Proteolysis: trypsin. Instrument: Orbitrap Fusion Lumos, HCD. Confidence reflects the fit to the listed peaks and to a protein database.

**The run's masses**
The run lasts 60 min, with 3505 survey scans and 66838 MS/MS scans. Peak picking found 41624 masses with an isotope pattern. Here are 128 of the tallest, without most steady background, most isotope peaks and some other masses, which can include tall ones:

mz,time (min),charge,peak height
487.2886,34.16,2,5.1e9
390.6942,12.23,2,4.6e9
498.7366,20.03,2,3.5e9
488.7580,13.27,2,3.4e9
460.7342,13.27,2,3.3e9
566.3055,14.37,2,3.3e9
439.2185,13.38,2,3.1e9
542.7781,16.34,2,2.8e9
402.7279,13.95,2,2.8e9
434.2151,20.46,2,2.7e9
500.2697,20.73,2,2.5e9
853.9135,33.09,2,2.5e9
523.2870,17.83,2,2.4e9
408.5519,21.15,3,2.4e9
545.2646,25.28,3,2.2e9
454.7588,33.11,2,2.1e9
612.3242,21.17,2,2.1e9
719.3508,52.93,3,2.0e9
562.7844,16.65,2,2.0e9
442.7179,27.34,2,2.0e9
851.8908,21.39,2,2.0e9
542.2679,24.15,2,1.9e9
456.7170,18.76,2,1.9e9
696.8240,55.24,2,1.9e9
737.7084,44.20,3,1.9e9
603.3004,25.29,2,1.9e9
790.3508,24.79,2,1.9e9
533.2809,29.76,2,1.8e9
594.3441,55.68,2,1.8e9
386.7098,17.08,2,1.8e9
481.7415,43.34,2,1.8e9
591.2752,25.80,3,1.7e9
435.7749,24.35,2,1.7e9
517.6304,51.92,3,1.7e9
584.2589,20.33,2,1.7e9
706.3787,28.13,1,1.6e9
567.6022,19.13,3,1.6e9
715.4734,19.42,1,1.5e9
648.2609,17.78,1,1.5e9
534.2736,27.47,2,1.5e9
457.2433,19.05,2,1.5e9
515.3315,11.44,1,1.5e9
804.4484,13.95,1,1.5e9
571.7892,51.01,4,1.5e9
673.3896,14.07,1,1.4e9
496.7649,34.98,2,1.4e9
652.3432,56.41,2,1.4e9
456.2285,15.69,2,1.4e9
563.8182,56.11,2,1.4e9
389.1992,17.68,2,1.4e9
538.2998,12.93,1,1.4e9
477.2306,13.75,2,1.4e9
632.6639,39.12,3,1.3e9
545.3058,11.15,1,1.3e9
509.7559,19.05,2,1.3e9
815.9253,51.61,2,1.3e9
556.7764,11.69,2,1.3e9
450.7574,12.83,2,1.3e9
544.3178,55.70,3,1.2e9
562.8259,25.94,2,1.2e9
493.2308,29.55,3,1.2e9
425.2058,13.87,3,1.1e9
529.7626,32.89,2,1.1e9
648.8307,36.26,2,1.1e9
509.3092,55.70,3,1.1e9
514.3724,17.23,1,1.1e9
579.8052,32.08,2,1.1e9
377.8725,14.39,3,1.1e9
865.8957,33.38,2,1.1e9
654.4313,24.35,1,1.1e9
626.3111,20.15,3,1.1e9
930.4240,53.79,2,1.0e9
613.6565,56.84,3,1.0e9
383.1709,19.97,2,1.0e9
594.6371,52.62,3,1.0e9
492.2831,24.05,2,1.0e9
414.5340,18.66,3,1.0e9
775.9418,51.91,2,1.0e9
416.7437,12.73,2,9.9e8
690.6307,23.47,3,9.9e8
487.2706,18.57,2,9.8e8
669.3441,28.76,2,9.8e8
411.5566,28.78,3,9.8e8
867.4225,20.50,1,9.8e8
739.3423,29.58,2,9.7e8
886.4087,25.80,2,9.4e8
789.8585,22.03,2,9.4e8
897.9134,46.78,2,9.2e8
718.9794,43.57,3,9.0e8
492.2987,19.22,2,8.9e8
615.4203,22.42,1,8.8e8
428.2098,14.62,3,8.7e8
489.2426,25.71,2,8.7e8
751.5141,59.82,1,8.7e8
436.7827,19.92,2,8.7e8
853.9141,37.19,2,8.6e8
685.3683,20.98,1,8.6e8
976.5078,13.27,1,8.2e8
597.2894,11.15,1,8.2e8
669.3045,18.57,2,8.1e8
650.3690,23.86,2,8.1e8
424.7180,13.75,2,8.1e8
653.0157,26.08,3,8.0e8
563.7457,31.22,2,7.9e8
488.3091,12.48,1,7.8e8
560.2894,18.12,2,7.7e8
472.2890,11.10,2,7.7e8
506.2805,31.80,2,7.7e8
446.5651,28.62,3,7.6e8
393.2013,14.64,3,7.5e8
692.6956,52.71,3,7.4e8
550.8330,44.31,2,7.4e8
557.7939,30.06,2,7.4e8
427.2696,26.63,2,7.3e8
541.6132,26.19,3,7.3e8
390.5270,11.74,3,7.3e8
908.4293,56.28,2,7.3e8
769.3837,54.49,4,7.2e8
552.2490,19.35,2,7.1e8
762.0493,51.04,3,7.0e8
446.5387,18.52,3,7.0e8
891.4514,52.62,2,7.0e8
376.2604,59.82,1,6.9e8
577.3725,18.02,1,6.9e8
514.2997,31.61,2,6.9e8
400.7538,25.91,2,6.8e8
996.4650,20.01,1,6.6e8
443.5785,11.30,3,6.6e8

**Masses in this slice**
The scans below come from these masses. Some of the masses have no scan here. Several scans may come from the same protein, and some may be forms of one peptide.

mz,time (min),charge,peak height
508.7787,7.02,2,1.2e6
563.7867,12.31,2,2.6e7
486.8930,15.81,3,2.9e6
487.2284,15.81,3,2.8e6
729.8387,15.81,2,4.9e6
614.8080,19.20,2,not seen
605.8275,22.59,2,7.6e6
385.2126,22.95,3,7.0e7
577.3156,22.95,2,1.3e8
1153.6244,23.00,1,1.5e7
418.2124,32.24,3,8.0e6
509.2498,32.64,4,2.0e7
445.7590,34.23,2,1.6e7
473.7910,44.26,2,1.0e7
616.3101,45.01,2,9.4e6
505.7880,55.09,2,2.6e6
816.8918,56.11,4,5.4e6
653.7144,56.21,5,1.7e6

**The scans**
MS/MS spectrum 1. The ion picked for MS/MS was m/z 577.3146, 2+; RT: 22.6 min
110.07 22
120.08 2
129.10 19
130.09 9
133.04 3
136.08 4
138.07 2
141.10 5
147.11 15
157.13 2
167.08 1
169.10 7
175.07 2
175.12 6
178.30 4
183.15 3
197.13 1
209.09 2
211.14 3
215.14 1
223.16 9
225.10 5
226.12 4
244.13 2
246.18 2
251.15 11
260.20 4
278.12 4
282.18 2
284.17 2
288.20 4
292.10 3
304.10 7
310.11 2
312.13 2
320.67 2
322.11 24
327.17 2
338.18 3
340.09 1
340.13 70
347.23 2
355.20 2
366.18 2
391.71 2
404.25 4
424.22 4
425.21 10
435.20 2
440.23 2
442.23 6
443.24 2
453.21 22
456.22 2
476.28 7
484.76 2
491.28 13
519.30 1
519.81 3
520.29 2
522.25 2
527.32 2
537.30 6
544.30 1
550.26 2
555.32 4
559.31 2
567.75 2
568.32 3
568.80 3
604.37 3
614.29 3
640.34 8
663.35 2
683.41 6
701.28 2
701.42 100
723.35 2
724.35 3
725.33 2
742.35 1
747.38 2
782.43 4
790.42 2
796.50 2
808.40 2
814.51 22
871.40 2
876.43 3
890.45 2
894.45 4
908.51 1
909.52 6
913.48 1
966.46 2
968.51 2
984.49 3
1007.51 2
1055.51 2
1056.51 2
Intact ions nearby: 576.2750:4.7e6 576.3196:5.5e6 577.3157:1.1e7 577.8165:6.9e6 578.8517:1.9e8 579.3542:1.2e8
Assignments:
147.11 → y1
260.20 → y2
347.23 → y3
404.25 → y4
491.28 → y5
604.37 → y6
701.42 → y7
814.51 → y8
476.28 → y9++
519.81 → y10++
340.13 → b3
453.21 → b4
550.26 → b5
663.35 → b6
1007.51 → b10
129.10 → y1-H2O
130.09 → y1-NH3
683.41 → y7-H2O
796.50 → y8-H2O
322.11 → b3-H2O
435.20 → b4-H2O
876.43 → b9-H2O
175.07 → a2
312.13 → a3
425.21 → a4
568.80 → precursor-NH3++
183.15 → internal LP-CO
211.14 → internal LP
223.16 → internal HL-CO
225.10 → internal SH
251.15 → internal HL
338.18 → internal SHL
355.20 → internal PISG
442.23 → internal PISGS
110.07 → immonium H
Possible sequences:
* DSHLPISGSIK (prob. 99%)

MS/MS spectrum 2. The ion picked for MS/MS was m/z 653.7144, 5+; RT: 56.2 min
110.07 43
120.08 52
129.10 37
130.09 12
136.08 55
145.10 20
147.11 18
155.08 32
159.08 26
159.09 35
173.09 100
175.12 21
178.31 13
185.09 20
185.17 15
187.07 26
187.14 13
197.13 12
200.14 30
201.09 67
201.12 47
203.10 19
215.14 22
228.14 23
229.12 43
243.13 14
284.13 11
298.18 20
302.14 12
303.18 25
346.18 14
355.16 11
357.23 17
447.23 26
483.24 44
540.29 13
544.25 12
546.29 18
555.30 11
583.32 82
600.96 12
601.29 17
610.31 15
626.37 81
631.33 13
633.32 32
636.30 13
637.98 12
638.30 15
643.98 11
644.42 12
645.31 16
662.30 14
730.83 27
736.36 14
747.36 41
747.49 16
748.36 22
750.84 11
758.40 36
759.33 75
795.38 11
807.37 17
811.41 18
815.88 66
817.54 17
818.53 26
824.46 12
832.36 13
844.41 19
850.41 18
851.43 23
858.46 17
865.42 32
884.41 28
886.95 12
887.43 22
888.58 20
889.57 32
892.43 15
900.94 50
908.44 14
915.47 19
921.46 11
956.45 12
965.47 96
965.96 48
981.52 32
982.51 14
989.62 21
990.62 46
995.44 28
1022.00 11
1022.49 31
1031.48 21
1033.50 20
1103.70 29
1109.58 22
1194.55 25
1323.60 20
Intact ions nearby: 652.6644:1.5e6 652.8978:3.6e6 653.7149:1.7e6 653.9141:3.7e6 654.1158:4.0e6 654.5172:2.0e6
Assignments:
175.12 → y1
346.18 → y3
447.23 → y4
633.32 → y5
747.36 → y6
884.41 → y7
1031.48 → y8
1194.55 → y9
1323.60 → y10
662.30 → y10++
730.83 → y11++
759.33 → y12++
815.88 → y13++
544.25 → y13+++
865.42 → y14++
900.94 → y15++
600.96 → y15+++
965.47 → y16++
643.98 → y16+++
1022.00 → y17++
201.09 → b2
302.14 → b3
832.36 → b8
995.44 → b9
750.84 → y12-NH3++
807.37 → y13-NH3++
892.43 → y15-NH3++
956.45 → y16-H2O++
284.13 → b3-H2O
355.16 → b4-H2O
173.09 → a2
159.08 → internal TG
200.14 → internal LN-CO
215.14 → internal IE-CO
228.14 → internal LN
243.13 → internal IE
110.07 → immonium H
120.08 → immonium F
136.08 → immonium Y
159.09 → immonium W
Possible sequences:
* AETATDKDYLNIEAVIGHEYFHNWTGNR (prob. 99%)

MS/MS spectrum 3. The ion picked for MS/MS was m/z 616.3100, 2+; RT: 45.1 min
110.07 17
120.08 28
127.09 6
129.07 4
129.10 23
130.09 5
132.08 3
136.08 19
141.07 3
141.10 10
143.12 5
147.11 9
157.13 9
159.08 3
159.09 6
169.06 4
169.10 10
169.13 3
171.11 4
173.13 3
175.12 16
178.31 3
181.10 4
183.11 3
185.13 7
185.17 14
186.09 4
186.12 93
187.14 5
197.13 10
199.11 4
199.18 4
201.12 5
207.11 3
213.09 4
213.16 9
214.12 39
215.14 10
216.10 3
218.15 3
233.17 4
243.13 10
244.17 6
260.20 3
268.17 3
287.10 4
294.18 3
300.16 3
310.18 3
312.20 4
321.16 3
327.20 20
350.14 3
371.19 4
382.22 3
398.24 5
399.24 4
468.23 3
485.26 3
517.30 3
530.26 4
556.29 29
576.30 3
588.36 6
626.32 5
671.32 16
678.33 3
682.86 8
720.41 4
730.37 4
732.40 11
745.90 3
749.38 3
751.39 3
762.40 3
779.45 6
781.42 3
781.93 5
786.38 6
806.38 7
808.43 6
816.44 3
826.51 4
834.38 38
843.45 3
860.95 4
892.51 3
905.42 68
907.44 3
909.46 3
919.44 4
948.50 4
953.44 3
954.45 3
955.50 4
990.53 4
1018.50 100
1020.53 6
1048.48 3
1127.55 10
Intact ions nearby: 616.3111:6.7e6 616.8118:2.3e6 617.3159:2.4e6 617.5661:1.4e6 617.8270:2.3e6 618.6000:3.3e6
Assignments:
175.12 → y1
485.26 → y3
556.29 → y4
671.32 → y5
834.38 → y6
905.42 → y7
1018.50 → y8
214.12 → b2
327.20 → b3
398.24 → b4
321.16 → y2-NH3
468.23 → y3-NH3
310.18 → b3-NH3
186.12 → a2
157.13 → internal LA-CO
185.13 → internal LA
185.17 → internal VL-CO
213.16 → internal VL
350.14 → internal AYD
120.08 → immonium F
136.08 → immonium Y
Possible sequences:
* NVLAYDAFYR (prob. 99%)

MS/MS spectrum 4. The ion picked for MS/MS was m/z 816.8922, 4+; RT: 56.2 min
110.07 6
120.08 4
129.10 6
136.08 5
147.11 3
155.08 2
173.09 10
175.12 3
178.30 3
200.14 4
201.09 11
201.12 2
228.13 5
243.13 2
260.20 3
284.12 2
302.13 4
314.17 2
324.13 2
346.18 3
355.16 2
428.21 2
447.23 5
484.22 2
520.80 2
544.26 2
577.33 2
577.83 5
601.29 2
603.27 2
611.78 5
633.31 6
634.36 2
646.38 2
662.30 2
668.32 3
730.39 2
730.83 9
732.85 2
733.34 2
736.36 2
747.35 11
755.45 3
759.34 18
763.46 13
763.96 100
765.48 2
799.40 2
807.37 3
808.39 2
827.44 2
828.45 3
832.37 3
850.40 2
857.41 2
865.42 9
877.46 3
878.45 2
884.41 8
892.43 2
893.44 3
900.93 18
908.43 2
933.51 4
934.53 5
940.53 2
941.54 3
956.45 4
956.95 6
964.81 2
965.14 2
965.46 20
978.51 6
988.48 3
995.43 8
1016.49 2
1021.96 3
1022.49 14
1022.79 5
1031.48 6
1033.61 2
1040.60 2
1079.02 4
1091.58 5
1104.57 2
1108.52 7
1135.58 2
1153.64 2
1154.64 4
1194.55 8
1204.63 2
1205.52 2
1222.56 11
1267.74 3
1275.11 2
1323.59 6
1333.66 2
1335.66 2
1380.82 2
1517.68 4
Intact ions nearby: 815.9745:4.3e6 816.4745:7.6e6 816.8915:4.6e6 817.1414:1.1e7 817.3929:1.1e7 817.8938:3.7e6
Same neutral mass as scan 2, in a different charge state and at about the same time. Recurring here: that scan's y10, y10++, y11++, y12++, y13+++, y14++, y15++ and y16++.
Assignments:
175.12 → y1
346.18 → y3
447.23 → y4
633.31 → y5
747.35 → y6
884.41 → y7
1031.48 → y8
1194.55 → y9
1323.59 → y10
662.30 → y10++
730.83 → y11++
1517.68 → y12
759.34 → y12++
544.26 → y13+++
865.42 → y14++
900.93 → y15++
965.46 → y16++
1079.02 → y18++
1135.58 → y19++
988.48 → y25+++
201.09 → b2
302.13 → b3
832.37 → b8
995.43 → b9
1108.52 → b10
1222.56 → b11
611.78 → b11++
1335.66 → b12
668.32 → b12++
732.85 → b13++
807.37 → y13-NH3++
892.43 → y15-NH3++
956.45 → y16-H2O++
956.95 → y16-NH3++
284.12 → b3-H2O
355.16 → b4-H2O
1205.52 → b11-NH3
603.27 → b11-NH3++
173.09 → a2
200.14 → internal LN-CO
228.13 → internal LN
243.13 → internal IE
314.17 → internal IEA
324.13 → internal GHE
428.21 → internal NIEA
110.07 → immonium H
120.08 → immonium F
136.08 → immonium Y
733.34 → b13++ 13C
Possible sequences:
* AETATDKDYLNIEAVIGHEYFHNWTGNR (prob. 99%)

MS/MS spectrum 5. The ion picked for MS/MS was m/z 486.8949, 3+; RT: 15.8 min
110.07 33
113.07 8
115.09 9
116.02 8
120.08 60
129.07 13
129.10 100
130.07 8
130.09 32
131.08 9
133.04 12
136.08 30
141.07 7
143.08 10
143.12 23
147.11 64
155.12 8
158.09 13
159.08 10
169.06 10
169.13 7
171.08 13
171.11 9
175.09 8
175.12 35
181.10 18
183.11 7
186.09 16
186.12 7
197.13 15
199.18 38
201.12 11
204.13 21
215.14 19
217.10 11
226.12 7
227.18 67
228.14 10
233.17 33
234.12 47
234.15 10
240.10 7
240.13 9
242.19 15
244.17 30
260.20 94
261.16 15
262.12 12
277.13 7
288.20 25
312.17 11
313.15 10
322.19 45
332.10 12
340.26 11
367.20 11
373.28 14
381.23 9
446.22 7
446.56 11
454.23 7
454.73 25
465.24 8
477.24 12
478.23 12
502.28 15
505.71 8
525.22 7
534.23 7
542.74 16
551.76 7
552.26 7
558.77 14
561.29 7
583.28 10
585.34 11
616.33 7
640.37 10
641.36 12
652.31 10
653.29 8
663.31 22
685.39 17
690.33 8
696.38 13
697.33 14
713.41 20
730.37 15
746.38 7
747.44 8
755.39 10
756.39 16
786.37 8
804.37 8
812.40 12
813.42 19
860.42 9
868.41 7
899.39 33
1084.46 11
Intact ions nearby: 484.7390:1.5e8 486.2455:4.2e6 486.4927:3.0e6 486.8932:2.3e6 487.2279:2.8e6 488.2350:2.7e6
Assignments:
147.11 → y1
244.17 → y2
381.23 → y3
583.28 → y5
697.33 → y6
899.39 → y8
1084.46 → y10
542.74 → y10++
262.12 → b2
129.10 → y1-H2O
130.09 → y1-NH3
505.71 → y9-NH3++
534.23 → y10-NH3++
234.12 → a2
110.07 → immonium H
120.08 → immonium F
Possible sequences:
* NFIGQSDNSDHPK (prob. 99%)

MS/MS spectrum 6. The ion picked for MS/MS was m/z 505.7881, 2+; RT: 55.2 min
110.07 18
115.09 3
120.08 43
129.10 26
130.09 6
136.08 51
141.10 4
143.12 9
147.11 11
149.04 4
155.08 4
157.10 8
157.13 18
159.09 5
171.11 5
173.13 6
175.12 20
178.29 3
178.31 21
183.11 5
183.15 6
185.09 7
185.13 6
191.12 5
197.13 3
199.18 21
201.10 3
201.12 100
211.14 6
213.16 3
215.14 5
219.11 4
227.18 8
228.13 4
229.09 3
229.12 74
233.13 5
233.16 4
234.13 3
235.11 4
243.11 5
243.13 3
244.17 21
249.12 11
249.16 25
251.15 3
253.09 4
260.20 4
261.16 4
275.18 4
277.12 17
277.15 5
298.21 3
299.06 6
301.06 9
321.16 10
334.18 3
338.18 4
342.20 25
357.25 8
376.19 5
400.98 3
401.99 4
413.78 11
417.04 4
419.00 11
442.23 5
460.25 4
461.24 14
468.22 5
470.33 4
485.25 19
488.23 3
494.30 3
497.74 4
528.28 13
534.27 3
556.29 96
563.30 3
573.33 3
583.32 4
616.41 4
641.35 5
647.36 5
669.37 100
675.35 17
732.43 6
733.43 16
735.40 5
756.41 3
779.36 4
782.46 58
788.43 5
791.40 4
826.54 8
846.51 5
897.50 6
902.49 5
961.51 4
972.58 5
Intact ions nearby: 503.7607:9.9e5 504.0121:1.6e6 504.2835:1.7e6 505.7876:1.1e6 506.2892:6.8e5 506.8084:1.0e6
Assignments:
175.12 → y1
338.18 → y2
485.25 → y3
556.29 → y4
669.37 → y5
782.46 → y6
229.12 → b2
342.20 → b3
321.16 → y2-NH3
468.22 → y3-NH3
201.12 → a2
157.13 → internal IA-CO
185.13 → internal IA
191.12 → internal AF-CO
199.18 → internal LL-CO
219.11 → internal AF
227.18 → internal LL
298.21 → internal LIA
120.08 → immonium F
136.08 → immonium Y
Possible sequences:
* DLLIAFYR (prob. 98%)

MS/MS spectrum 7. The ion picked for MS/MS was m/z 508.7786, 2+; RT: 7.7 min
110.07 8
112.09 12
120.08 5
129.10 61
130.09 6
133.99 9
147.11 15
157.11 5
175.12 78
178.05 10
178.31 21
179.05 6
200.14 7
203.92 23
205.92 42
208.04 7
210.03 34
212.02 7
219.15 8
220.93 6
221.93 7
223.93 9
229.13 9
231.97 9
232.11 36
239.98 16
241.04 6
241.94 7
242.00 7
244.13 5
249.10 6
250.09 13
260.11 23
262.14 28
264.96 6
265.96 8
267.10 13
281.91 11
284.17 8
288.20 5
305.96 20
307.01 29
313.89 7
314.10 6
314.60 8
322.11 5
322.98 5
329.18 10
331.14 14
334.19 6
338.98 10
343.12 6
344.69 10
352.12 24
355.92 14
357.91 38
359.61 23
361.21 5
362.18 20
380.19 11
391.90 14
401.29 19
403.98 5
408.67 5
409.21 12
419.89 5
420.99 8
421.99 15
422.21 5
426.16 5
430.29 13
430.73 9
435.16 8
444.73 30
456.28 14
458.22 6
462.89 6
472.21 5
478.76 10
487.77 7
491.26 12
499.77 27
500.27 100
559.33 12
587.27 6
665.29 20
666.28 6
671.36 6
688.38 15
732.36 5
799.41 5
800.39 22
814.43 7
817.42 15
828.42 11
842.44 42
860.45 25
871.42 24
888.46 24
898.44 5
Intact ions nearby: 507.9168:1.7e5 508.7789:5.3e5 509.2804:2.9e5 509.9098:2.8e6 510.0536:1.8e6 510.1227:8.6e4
Assignments:
175.12 → y1
430.29 → y3
559.33 → y4
688.38 → y5
344.69 → y5++
817.42 → y6
409.21 → y6++
888.46 → y7
444.73 → y7++
200.14 → b2
329.18 → b3
458.22 → b4
587.27 → b5
842.44 → b7
157.11 → y1-H2O
671.36 → y5-NH3
799.41 → y6-H2O
800.39 → y6-NH3
871.42 → y7-NH3
499.77 → precursor-H2O++
500.27 → precursor-NH3++
112.09 → immonium R-NH3
Possible sequences:
* KAEEEVRR (prob. 98%)

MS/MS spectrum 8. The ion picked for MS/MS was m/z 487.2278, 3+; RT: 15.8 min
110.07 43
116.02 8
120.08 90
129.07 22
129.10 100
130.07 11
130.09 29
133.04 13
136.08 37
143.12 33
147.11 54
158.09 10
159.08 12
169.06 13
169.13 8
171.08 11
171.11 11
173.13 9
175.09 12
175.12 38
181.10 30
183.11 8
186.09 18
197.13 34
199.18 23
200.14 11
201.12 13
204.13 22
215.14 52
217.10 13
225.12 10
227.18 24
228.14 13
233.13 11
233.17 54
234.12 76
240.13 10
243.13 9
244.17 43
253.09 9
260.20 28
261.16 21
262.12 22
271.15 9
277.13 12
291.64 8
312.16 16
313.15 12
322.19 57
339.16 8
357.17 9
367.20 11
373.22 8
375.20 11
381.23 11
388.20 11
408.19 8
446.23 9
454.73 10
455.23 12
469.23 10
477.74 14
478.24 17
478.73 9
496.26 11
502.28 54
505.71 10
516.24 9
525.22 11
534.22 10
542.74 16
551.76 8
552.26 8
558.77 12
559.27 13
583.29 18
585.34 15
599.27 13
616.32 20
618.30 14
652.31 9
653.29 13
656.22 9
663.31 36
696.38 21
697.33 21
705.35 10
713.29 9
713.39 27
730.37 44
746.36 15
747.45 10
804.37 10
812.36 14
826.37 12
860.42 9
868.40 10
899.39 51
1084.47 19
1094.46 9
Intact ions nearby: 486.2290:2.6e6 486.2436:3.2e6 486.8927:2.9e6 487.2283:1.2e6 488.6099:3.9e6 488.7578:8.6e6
Assignments:
147.11 → y1
244.17 → y2
381.23 → y3
496.26 → y4
583.29 → y5
697.33 → y6
812.36 → y7
899.39 → y8
1084.47 → y10
542.74 → y10++
599.27 → y11++
262.12 → b2
375.20 → b3
129.10 → y1-H2O
130.09 → y1-NH3
478.24 → y4-H2O
505.71 → y9-NH3++
534.22 → y10-NH3++
234.12 → a2
110.07 → immonium H
120.08 → immonium F
Possible sequences:
* NFIGQSDNSDHPK selected as M+1 (prob. 99%)

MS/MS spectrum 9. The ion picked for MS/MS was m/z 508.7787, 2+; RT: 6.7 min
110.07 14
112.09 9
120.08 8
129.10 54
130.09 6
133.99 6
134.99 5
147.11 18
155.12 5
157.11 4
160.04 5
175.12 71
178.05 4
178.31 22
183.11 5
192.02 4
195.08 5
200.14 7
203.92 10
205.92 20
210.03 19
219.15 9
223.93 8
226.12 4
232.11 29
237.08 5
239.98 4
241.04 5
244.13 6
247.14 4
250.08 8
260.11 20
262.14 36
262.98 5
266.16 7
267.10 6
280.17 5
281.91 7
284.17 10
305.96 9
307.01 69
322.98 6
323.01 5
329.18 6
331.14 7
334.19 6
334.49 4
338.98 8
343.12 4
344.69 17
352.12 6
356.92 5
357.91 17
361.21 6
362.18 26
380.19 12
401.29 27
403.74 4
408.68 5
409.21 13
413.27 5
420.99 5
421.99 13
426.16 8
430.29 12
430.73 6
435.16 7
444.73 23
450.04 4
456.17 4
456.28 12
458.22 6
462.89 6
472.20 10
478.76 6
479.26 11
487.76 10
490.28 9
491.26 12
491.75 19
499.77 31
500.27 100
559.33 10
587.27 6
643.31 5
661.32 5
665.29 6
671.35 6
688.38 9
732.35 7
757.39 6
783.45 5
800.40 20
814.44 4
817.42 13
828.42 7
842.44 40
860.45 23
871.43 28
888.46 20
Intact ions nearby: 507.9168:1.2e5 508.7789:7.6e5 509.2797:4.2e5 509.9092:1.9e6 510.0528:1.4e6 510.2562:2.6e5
The same precursor as scan 7. Shared peaks include that scan's y3, y4, y5, y5++, y6, y6++, y7 and y7++.
Assignments:
175.12 → y1
430.29 → y3
559.33 → y4
280.17 → y4++
688.38 → y5
344.69 → y5++
817.42 → y6
409.21 → y6++
888.46 → y7
444.73 → y7++
200.14 → b2
329.18 → b3
458.22 → b4
587.27 → b5
842.44 → b7
157.11 → y1-H2O
413.27 → y3-NH3
671.35 → y5-NH3
800.40 → y6-NH3
871.43 → y7-NH3
183.11 → b2-NH3
814.44 → a7
499.77 → precursor-H2O++
500.27 → precursor-NH3++
112.09 → immonium R-NH3
Possible sequences:
* KAEEEVRR (prob. 99%)

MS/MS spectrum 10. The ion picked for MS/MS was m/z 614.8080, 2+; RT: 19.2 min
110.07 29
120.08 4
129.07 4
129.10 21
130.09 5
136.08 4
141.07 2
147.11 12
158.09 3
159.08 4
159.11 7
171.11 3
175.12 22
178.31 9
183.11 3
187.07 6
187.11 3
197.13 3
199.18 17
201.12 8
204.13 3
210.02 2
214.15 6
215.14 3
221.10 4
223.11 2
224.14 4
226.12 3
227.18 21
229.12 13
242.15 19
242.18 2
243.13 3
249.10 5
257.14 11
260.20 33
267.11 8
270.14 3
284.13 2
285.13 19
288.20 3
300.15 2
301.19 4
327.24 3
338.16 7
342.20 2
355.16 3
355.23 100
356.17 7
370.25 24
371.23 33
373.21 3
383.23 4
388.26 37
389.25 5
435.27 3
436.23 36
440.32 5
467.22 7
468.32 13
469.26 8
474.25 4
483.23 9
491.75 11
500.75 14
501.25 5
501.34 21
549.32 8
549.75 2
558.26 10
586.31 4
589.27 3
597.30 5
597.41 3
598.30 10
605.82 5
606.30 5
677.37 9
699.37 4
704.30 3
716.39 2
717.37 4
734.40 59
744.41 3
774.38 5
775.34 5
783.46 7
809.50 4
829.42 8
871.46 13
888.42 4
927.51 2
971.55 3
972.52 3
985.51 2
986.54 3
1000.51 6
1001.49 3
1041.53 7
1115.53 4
Assignments:
175.12 → y1
288.20 → y2
435.27 → y3
549.32 → y4
677.37 → y5
734.40 → y6
871.46 → y7
436.23 → y7++
1000.51 → y8
500.75 → y8++
1115.53 → y9
558.26 → y9++
229.12 → b2
158.09 → y1-NH3
717.37 → y6-NH3
491.75 → y8-H2O++
549.75 → y9-NH3++
201.12 → a2
606.30 → precursor-NH3++
110.07 → immonium H
120.08 → immonium F
Possible sequences:
* LDEHGQNFIR (prob. 99%)

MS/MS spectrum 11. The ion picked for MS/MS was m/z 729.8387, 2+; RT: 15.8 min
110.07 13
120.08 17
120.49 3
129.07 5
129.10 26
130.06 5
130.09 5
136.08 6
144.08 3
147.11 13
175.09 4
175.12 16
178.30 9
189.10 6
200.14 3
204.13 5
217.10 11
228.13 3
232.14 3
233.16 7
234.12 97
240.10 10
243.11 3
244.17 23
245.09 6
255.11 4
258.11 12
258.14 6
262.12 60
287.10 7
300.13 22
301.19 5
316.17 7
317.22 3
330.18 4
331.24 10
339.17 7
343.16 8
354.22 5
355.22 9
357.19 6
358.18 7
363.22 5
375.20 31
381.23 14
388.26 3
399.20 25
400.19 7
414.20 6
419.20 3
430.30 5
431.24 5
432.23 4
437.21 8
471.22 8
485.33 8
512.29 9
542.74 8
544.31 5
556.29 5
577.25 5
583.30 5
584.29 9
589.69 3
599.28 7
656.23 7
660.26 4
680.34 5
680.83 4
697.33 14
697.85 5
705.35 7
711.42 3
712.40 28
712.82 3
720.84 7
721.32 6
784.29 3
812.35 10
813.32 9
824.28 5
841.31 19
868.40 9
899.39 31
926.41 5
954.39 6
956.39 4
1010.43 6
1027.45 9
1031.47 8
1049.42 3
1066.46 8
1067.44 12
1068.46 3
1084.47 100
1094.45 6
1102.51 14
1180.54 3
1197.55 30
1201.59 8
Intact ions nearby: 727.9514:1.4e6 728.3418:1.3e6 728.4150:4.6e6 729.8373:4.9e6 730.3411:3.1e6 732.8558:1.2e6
Same neutral mass as scan 5, in a different charge state and at about the same time. Recurring here: that scan's b2, y1, y2, y3, y6, y8, y10 and y10++.
Assignments:
147.11 → y1
244.17 → y2
381.23 → y3
697.33 → y6
812.35 → y7
899.39 → y8
1027.45 → y9
1084.47 → y10
542.74 → y10++
1197.55 → y11
599.28 → y11++
262.12 → b2
375.20 → b3
129.10 → y1-H2O
130.09 → y1-NH3
363.22 → y3-H2O
1066.46 → y10-H2O
1067.44 → y10-NH3
245.09 → b2-NH3
358.18 → b3-NH3
234.12 → a2
720.84 → precursor-H2O++
721.32 → precursor-NH3++
110.07 → immonium H
120.08 → immonium F
Possible sequences:
* NFIGQSDNSDHPK (prob. 99%)

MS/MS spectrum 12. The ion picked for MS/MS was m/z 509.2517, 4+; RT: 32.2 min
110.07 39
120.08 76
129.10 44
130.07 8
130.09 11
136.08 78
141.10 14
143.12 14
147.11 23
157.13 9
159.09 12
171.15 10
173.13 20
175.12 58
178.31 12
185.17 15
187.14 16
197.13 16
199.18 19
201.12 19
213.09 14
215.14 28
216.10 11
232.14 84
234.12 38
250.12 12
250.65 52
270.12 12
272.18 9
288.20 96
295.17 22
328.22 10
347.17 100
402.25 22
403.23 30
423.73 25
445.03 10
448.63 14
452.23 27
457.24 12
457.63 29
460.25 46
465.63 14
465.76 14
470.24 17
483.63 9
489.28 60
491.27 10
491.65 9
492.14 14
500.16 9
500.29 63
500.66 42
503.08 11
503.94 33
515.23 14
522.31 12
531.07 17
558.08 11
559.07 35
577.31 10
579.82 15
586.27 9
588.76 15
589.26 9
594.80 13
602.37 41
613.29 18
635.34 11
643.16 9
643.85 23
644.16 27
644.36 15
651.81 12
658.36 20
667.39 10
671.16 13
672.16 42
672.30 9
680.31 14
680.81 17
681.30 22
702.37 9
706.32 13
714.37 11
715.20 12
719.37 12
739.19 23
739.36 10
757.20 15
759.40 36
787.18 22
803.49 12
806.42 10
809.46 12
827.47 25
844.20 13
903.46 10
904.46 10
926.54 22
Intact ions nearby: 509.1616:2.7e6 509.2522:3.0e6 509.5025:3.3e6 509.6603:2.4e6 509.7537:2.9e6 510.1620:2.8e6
Assignments:
175.12 → y1
288.20 → y2
403.23 → y3
500.29 → y4
250.65 → y4++
759.40 → y7
515.23 → b8++
588.76 → b9++
680.31 → b11-NH3++
250.12 → a2
110.07 → immonium H
120.08 → immonium F
136.08 → immonium Y
680.81 → b11-NH3++ 13C
Possible sequences:
* NYNYHVTHFVTSAPDIR (prob. 99%)

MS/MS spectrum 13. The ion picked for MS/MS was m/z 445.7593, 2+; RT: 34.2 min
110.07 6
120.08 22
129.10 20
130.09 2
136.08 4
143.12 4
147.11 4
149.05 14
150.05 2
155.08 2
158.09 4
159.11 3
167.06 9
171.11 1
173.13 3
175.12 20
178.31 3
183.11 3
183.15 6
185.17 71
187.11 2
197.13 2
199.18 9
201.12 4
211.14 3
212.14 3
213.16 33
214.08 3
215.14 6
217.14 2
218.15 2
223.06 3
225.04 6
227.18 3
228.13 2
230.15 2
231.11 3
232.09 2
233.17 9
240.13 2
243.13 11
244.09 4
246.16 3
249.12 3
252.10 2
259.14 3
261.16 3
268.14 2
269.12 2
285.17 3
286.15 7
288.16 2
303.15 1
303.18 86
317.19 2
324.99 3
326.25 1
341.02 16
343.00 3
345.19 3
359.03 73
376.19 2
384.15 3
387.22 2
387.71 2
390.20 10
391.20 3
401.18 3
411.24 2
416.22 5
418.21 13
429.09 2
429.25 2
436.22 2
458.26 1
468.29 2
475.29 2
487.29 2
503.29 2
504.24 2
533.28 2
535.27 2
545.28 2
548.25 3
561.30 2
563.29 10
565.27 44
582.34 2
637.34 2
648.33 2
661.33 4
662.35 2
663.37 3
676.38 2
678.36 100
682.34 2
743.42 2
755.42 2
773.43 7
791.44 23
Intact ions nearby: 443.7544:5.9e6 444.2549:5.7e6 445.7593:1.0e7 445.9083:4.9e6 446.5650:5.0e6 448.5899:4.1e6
Assignments:
175.12 → y1
303.18 → y2
418.21 → y3
565.27 → y4
678.36 → y5
791.44 → y6
213.16 → b2
326.25 → b3
158.09 → y1-NH3
285.17 → y2-H2O
286.15 → y2-NH3
401.18 → y3-NH3
548.25 → y4-NH3
661.33 → y5-NH3
773.43 → y6-H2O
387.22 → y6-H2O++
185.17 → a2
199.18 → internal LL-CO
227.18 → internal LL
233.17 → internal LF-CO
244.09 → internal DQ
261.16 → internal LF
376.19 → internal LFD
504.24 → internal LFDQ
120.08 → immonium F
Possible sequences:
* VLLFDQR (prob. 99%)

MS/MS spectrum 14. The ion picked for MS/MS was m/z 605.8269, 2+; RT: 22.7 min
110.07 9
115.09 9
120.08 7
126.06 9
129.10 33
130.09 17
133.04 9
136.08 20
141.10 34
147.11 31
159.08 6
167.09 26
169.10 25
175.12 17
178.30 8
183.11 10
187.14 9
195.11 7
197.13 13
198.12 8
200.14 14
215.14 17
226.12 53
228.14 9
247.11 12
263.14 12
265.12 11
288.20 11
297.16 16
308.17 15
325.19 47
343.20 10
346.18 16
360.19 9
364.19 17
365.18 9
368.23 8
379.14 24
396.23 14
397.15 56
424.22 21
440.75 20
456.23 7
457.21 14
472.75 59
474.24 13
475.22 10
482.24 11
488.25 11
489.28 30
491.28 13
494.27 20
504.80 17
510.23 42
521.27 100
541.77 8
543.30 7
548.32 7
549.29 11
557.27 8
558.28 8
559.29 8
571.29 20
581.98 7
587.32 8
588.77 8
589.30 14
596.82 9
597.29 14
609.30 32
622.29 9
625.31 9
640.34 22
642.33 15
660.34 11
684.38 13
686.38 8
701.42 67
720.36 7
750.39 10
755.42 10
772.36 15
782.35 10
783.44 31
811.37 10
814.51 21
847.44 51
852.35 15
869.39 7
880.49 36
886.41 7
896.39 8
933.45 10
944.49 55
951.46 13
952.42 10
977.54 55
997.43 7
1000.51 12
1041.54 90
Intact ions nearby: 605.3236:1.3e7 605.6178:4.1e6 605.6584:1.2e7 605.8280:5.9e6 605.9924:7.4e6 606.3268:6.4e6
Assignments: no ion series assigned
Possible sequences: unknown

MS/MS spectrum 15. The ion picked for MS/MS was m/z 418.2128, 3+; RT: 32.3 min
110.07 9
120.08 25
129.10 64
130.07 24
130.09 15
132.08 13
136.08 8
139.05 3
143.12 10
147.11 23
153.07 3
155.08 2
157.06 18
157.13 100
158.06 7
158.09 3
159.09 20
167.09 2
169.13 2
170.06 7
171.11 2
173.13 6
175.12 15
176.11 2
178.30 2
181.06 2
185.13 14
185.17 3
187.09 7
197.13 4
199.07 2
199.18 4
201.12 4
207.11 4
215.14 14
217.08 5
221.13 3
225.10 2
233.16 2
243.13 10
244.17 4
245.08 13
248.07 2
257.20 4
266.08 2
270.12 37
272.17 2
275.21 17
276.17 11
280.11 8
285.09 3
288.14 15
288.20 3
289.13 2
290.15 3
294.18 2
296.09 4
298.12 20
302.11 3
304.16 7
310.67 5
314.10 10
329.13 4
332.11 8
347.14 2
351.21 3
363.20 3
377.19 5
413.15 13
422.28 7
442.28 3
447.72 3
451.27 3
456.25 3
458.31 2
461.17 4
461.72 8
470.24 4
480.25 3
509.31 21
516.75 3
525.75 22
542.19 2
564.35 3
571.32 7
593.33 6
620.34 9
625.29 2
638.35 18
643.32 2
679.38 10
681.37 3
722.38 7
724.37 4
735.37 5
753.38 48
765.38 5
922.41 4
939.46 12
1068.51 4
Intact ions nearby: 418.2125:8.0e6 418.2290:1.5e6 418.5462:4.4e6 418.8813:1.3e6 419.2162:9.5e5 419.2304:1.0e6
Assignments:
147.11 → y1
275.21 → y2
422.28 → y3
509.31 → y4
638.35 → y5
753.38 → y6
377.19 → y6++
939.46 → y7
470.24 → y7++
1068.51 → y8
185.13 → b2
129.10 → y1-H2O
130.09 → y1-NH3
257.20 → y2-H2O
620.34 → y5-H2O
310.67 → y5-H2O++
735.37 → y6-H2O
461.72 → y7-NH3++
525.75 → y8-H2O++
157.13 → a2
199.07 → internal ES-H2O
215.14 → internal IE-CO
217.08 → internal ES
243.13 → internal IE
245.08 → internal DE
276.17 → internal FK
302.11 → internal WD
314.10 → internal DES-H2O
332.11 → internal DES
363.20 → internal SFK
120.08 → immonium F
159.09 → immonium W
Possible sequences:
* AIEWDESFKK (prob. 99%)

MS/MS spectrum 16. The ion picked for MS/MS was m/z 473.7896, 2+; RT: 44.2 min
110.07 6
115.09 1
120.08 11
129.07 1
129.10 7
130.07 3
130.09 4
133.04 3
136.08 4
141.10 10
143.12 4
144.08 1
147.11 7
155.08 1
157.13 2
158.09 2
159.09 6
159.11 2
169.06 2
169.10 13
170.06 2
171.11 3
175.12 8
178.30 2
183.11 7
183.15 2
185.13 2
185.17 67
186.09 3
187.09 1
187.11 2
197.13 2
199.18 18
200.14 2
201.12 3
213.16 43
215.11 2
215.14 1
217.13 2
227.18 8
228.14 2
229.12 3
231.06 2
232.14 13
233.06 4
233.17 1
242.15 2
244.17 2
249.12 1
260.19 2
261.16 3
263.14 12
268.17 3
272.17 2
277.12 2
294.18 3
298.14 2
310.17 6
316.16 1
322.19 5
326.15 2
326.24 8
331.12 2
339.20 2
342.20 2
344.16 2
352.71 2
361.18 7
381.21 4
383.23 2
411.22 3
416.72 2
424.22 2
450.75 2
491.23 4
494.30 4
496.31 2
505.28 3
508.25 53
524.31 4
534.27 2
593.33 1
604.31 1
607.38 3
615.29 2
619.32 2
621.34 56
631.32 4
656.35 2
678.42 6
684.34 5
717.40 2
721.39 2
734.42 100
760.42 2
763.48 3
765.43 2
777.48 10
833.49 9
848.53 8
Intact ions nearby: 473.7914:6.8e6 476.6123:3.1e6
Assignments:
175.12 → y1
232.14 → y2
361.18 → y3
508.25 → y4
621.34 → y5
734.42 → y6
833.49 → y7
213.16 → b2
326.24 → b3
158.09 → y1-NH3
215.11 → y2-NH3
344.16 → y3-NH3
491.23 → y4-NH3
604.31 → y5-NH3
717.40 → y6-NH3
185.17 → a2
199.18 → internal II-CO
227.18 → internal II
233.17 → internal IF-CO
249.12 → internal FE-CO
261.16 → internal IF
277.12 → internal FE
120.08 → immonium F
Possible sequences:
* LVIIFEGR (prob. 50%)
* LVLLFEGR (prob. 50%)
Mass alone cannot separate the I and L versions.

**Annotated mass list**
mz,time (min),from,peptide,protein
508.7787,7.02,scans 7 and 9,KAEEEVRR,-
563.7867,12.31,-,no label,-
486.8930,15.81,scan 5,NFIGQSDNSDHPK,-
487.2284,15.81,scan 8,NFIGQSDNSDHPK selected as M+1,-
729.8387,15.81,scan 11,NFIGQSDNSDHPK,-
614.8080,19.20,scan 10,LDEHGQNFIR,-
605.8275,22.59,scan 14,no label,-
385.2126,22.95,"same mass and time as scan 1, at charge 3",DSHLPISGSIK,-
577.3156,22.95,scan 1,DSHLPISGSIK,-
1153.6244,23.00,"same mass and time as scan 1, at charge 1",DSHLPISGSIK,-
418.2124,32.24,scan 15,AIEWDESFKK,-
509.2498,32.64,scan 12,NYNYHVTHFVTSAPDIR,-
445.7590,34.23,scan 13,VLLFDQR,-
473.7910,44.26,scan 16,LVIIFEGR (I or L uncertain),HECTD1
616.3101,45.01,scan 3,NVLAYDAFYR,-
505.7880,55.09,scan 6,DLLIAFYR,-
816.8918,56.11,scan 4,AETATDKDYLNIEAVIGHEYFHNWTGNR,-
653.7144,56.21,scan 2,AETATDKDYLNIEAVIGHEYFHNWTGNR,-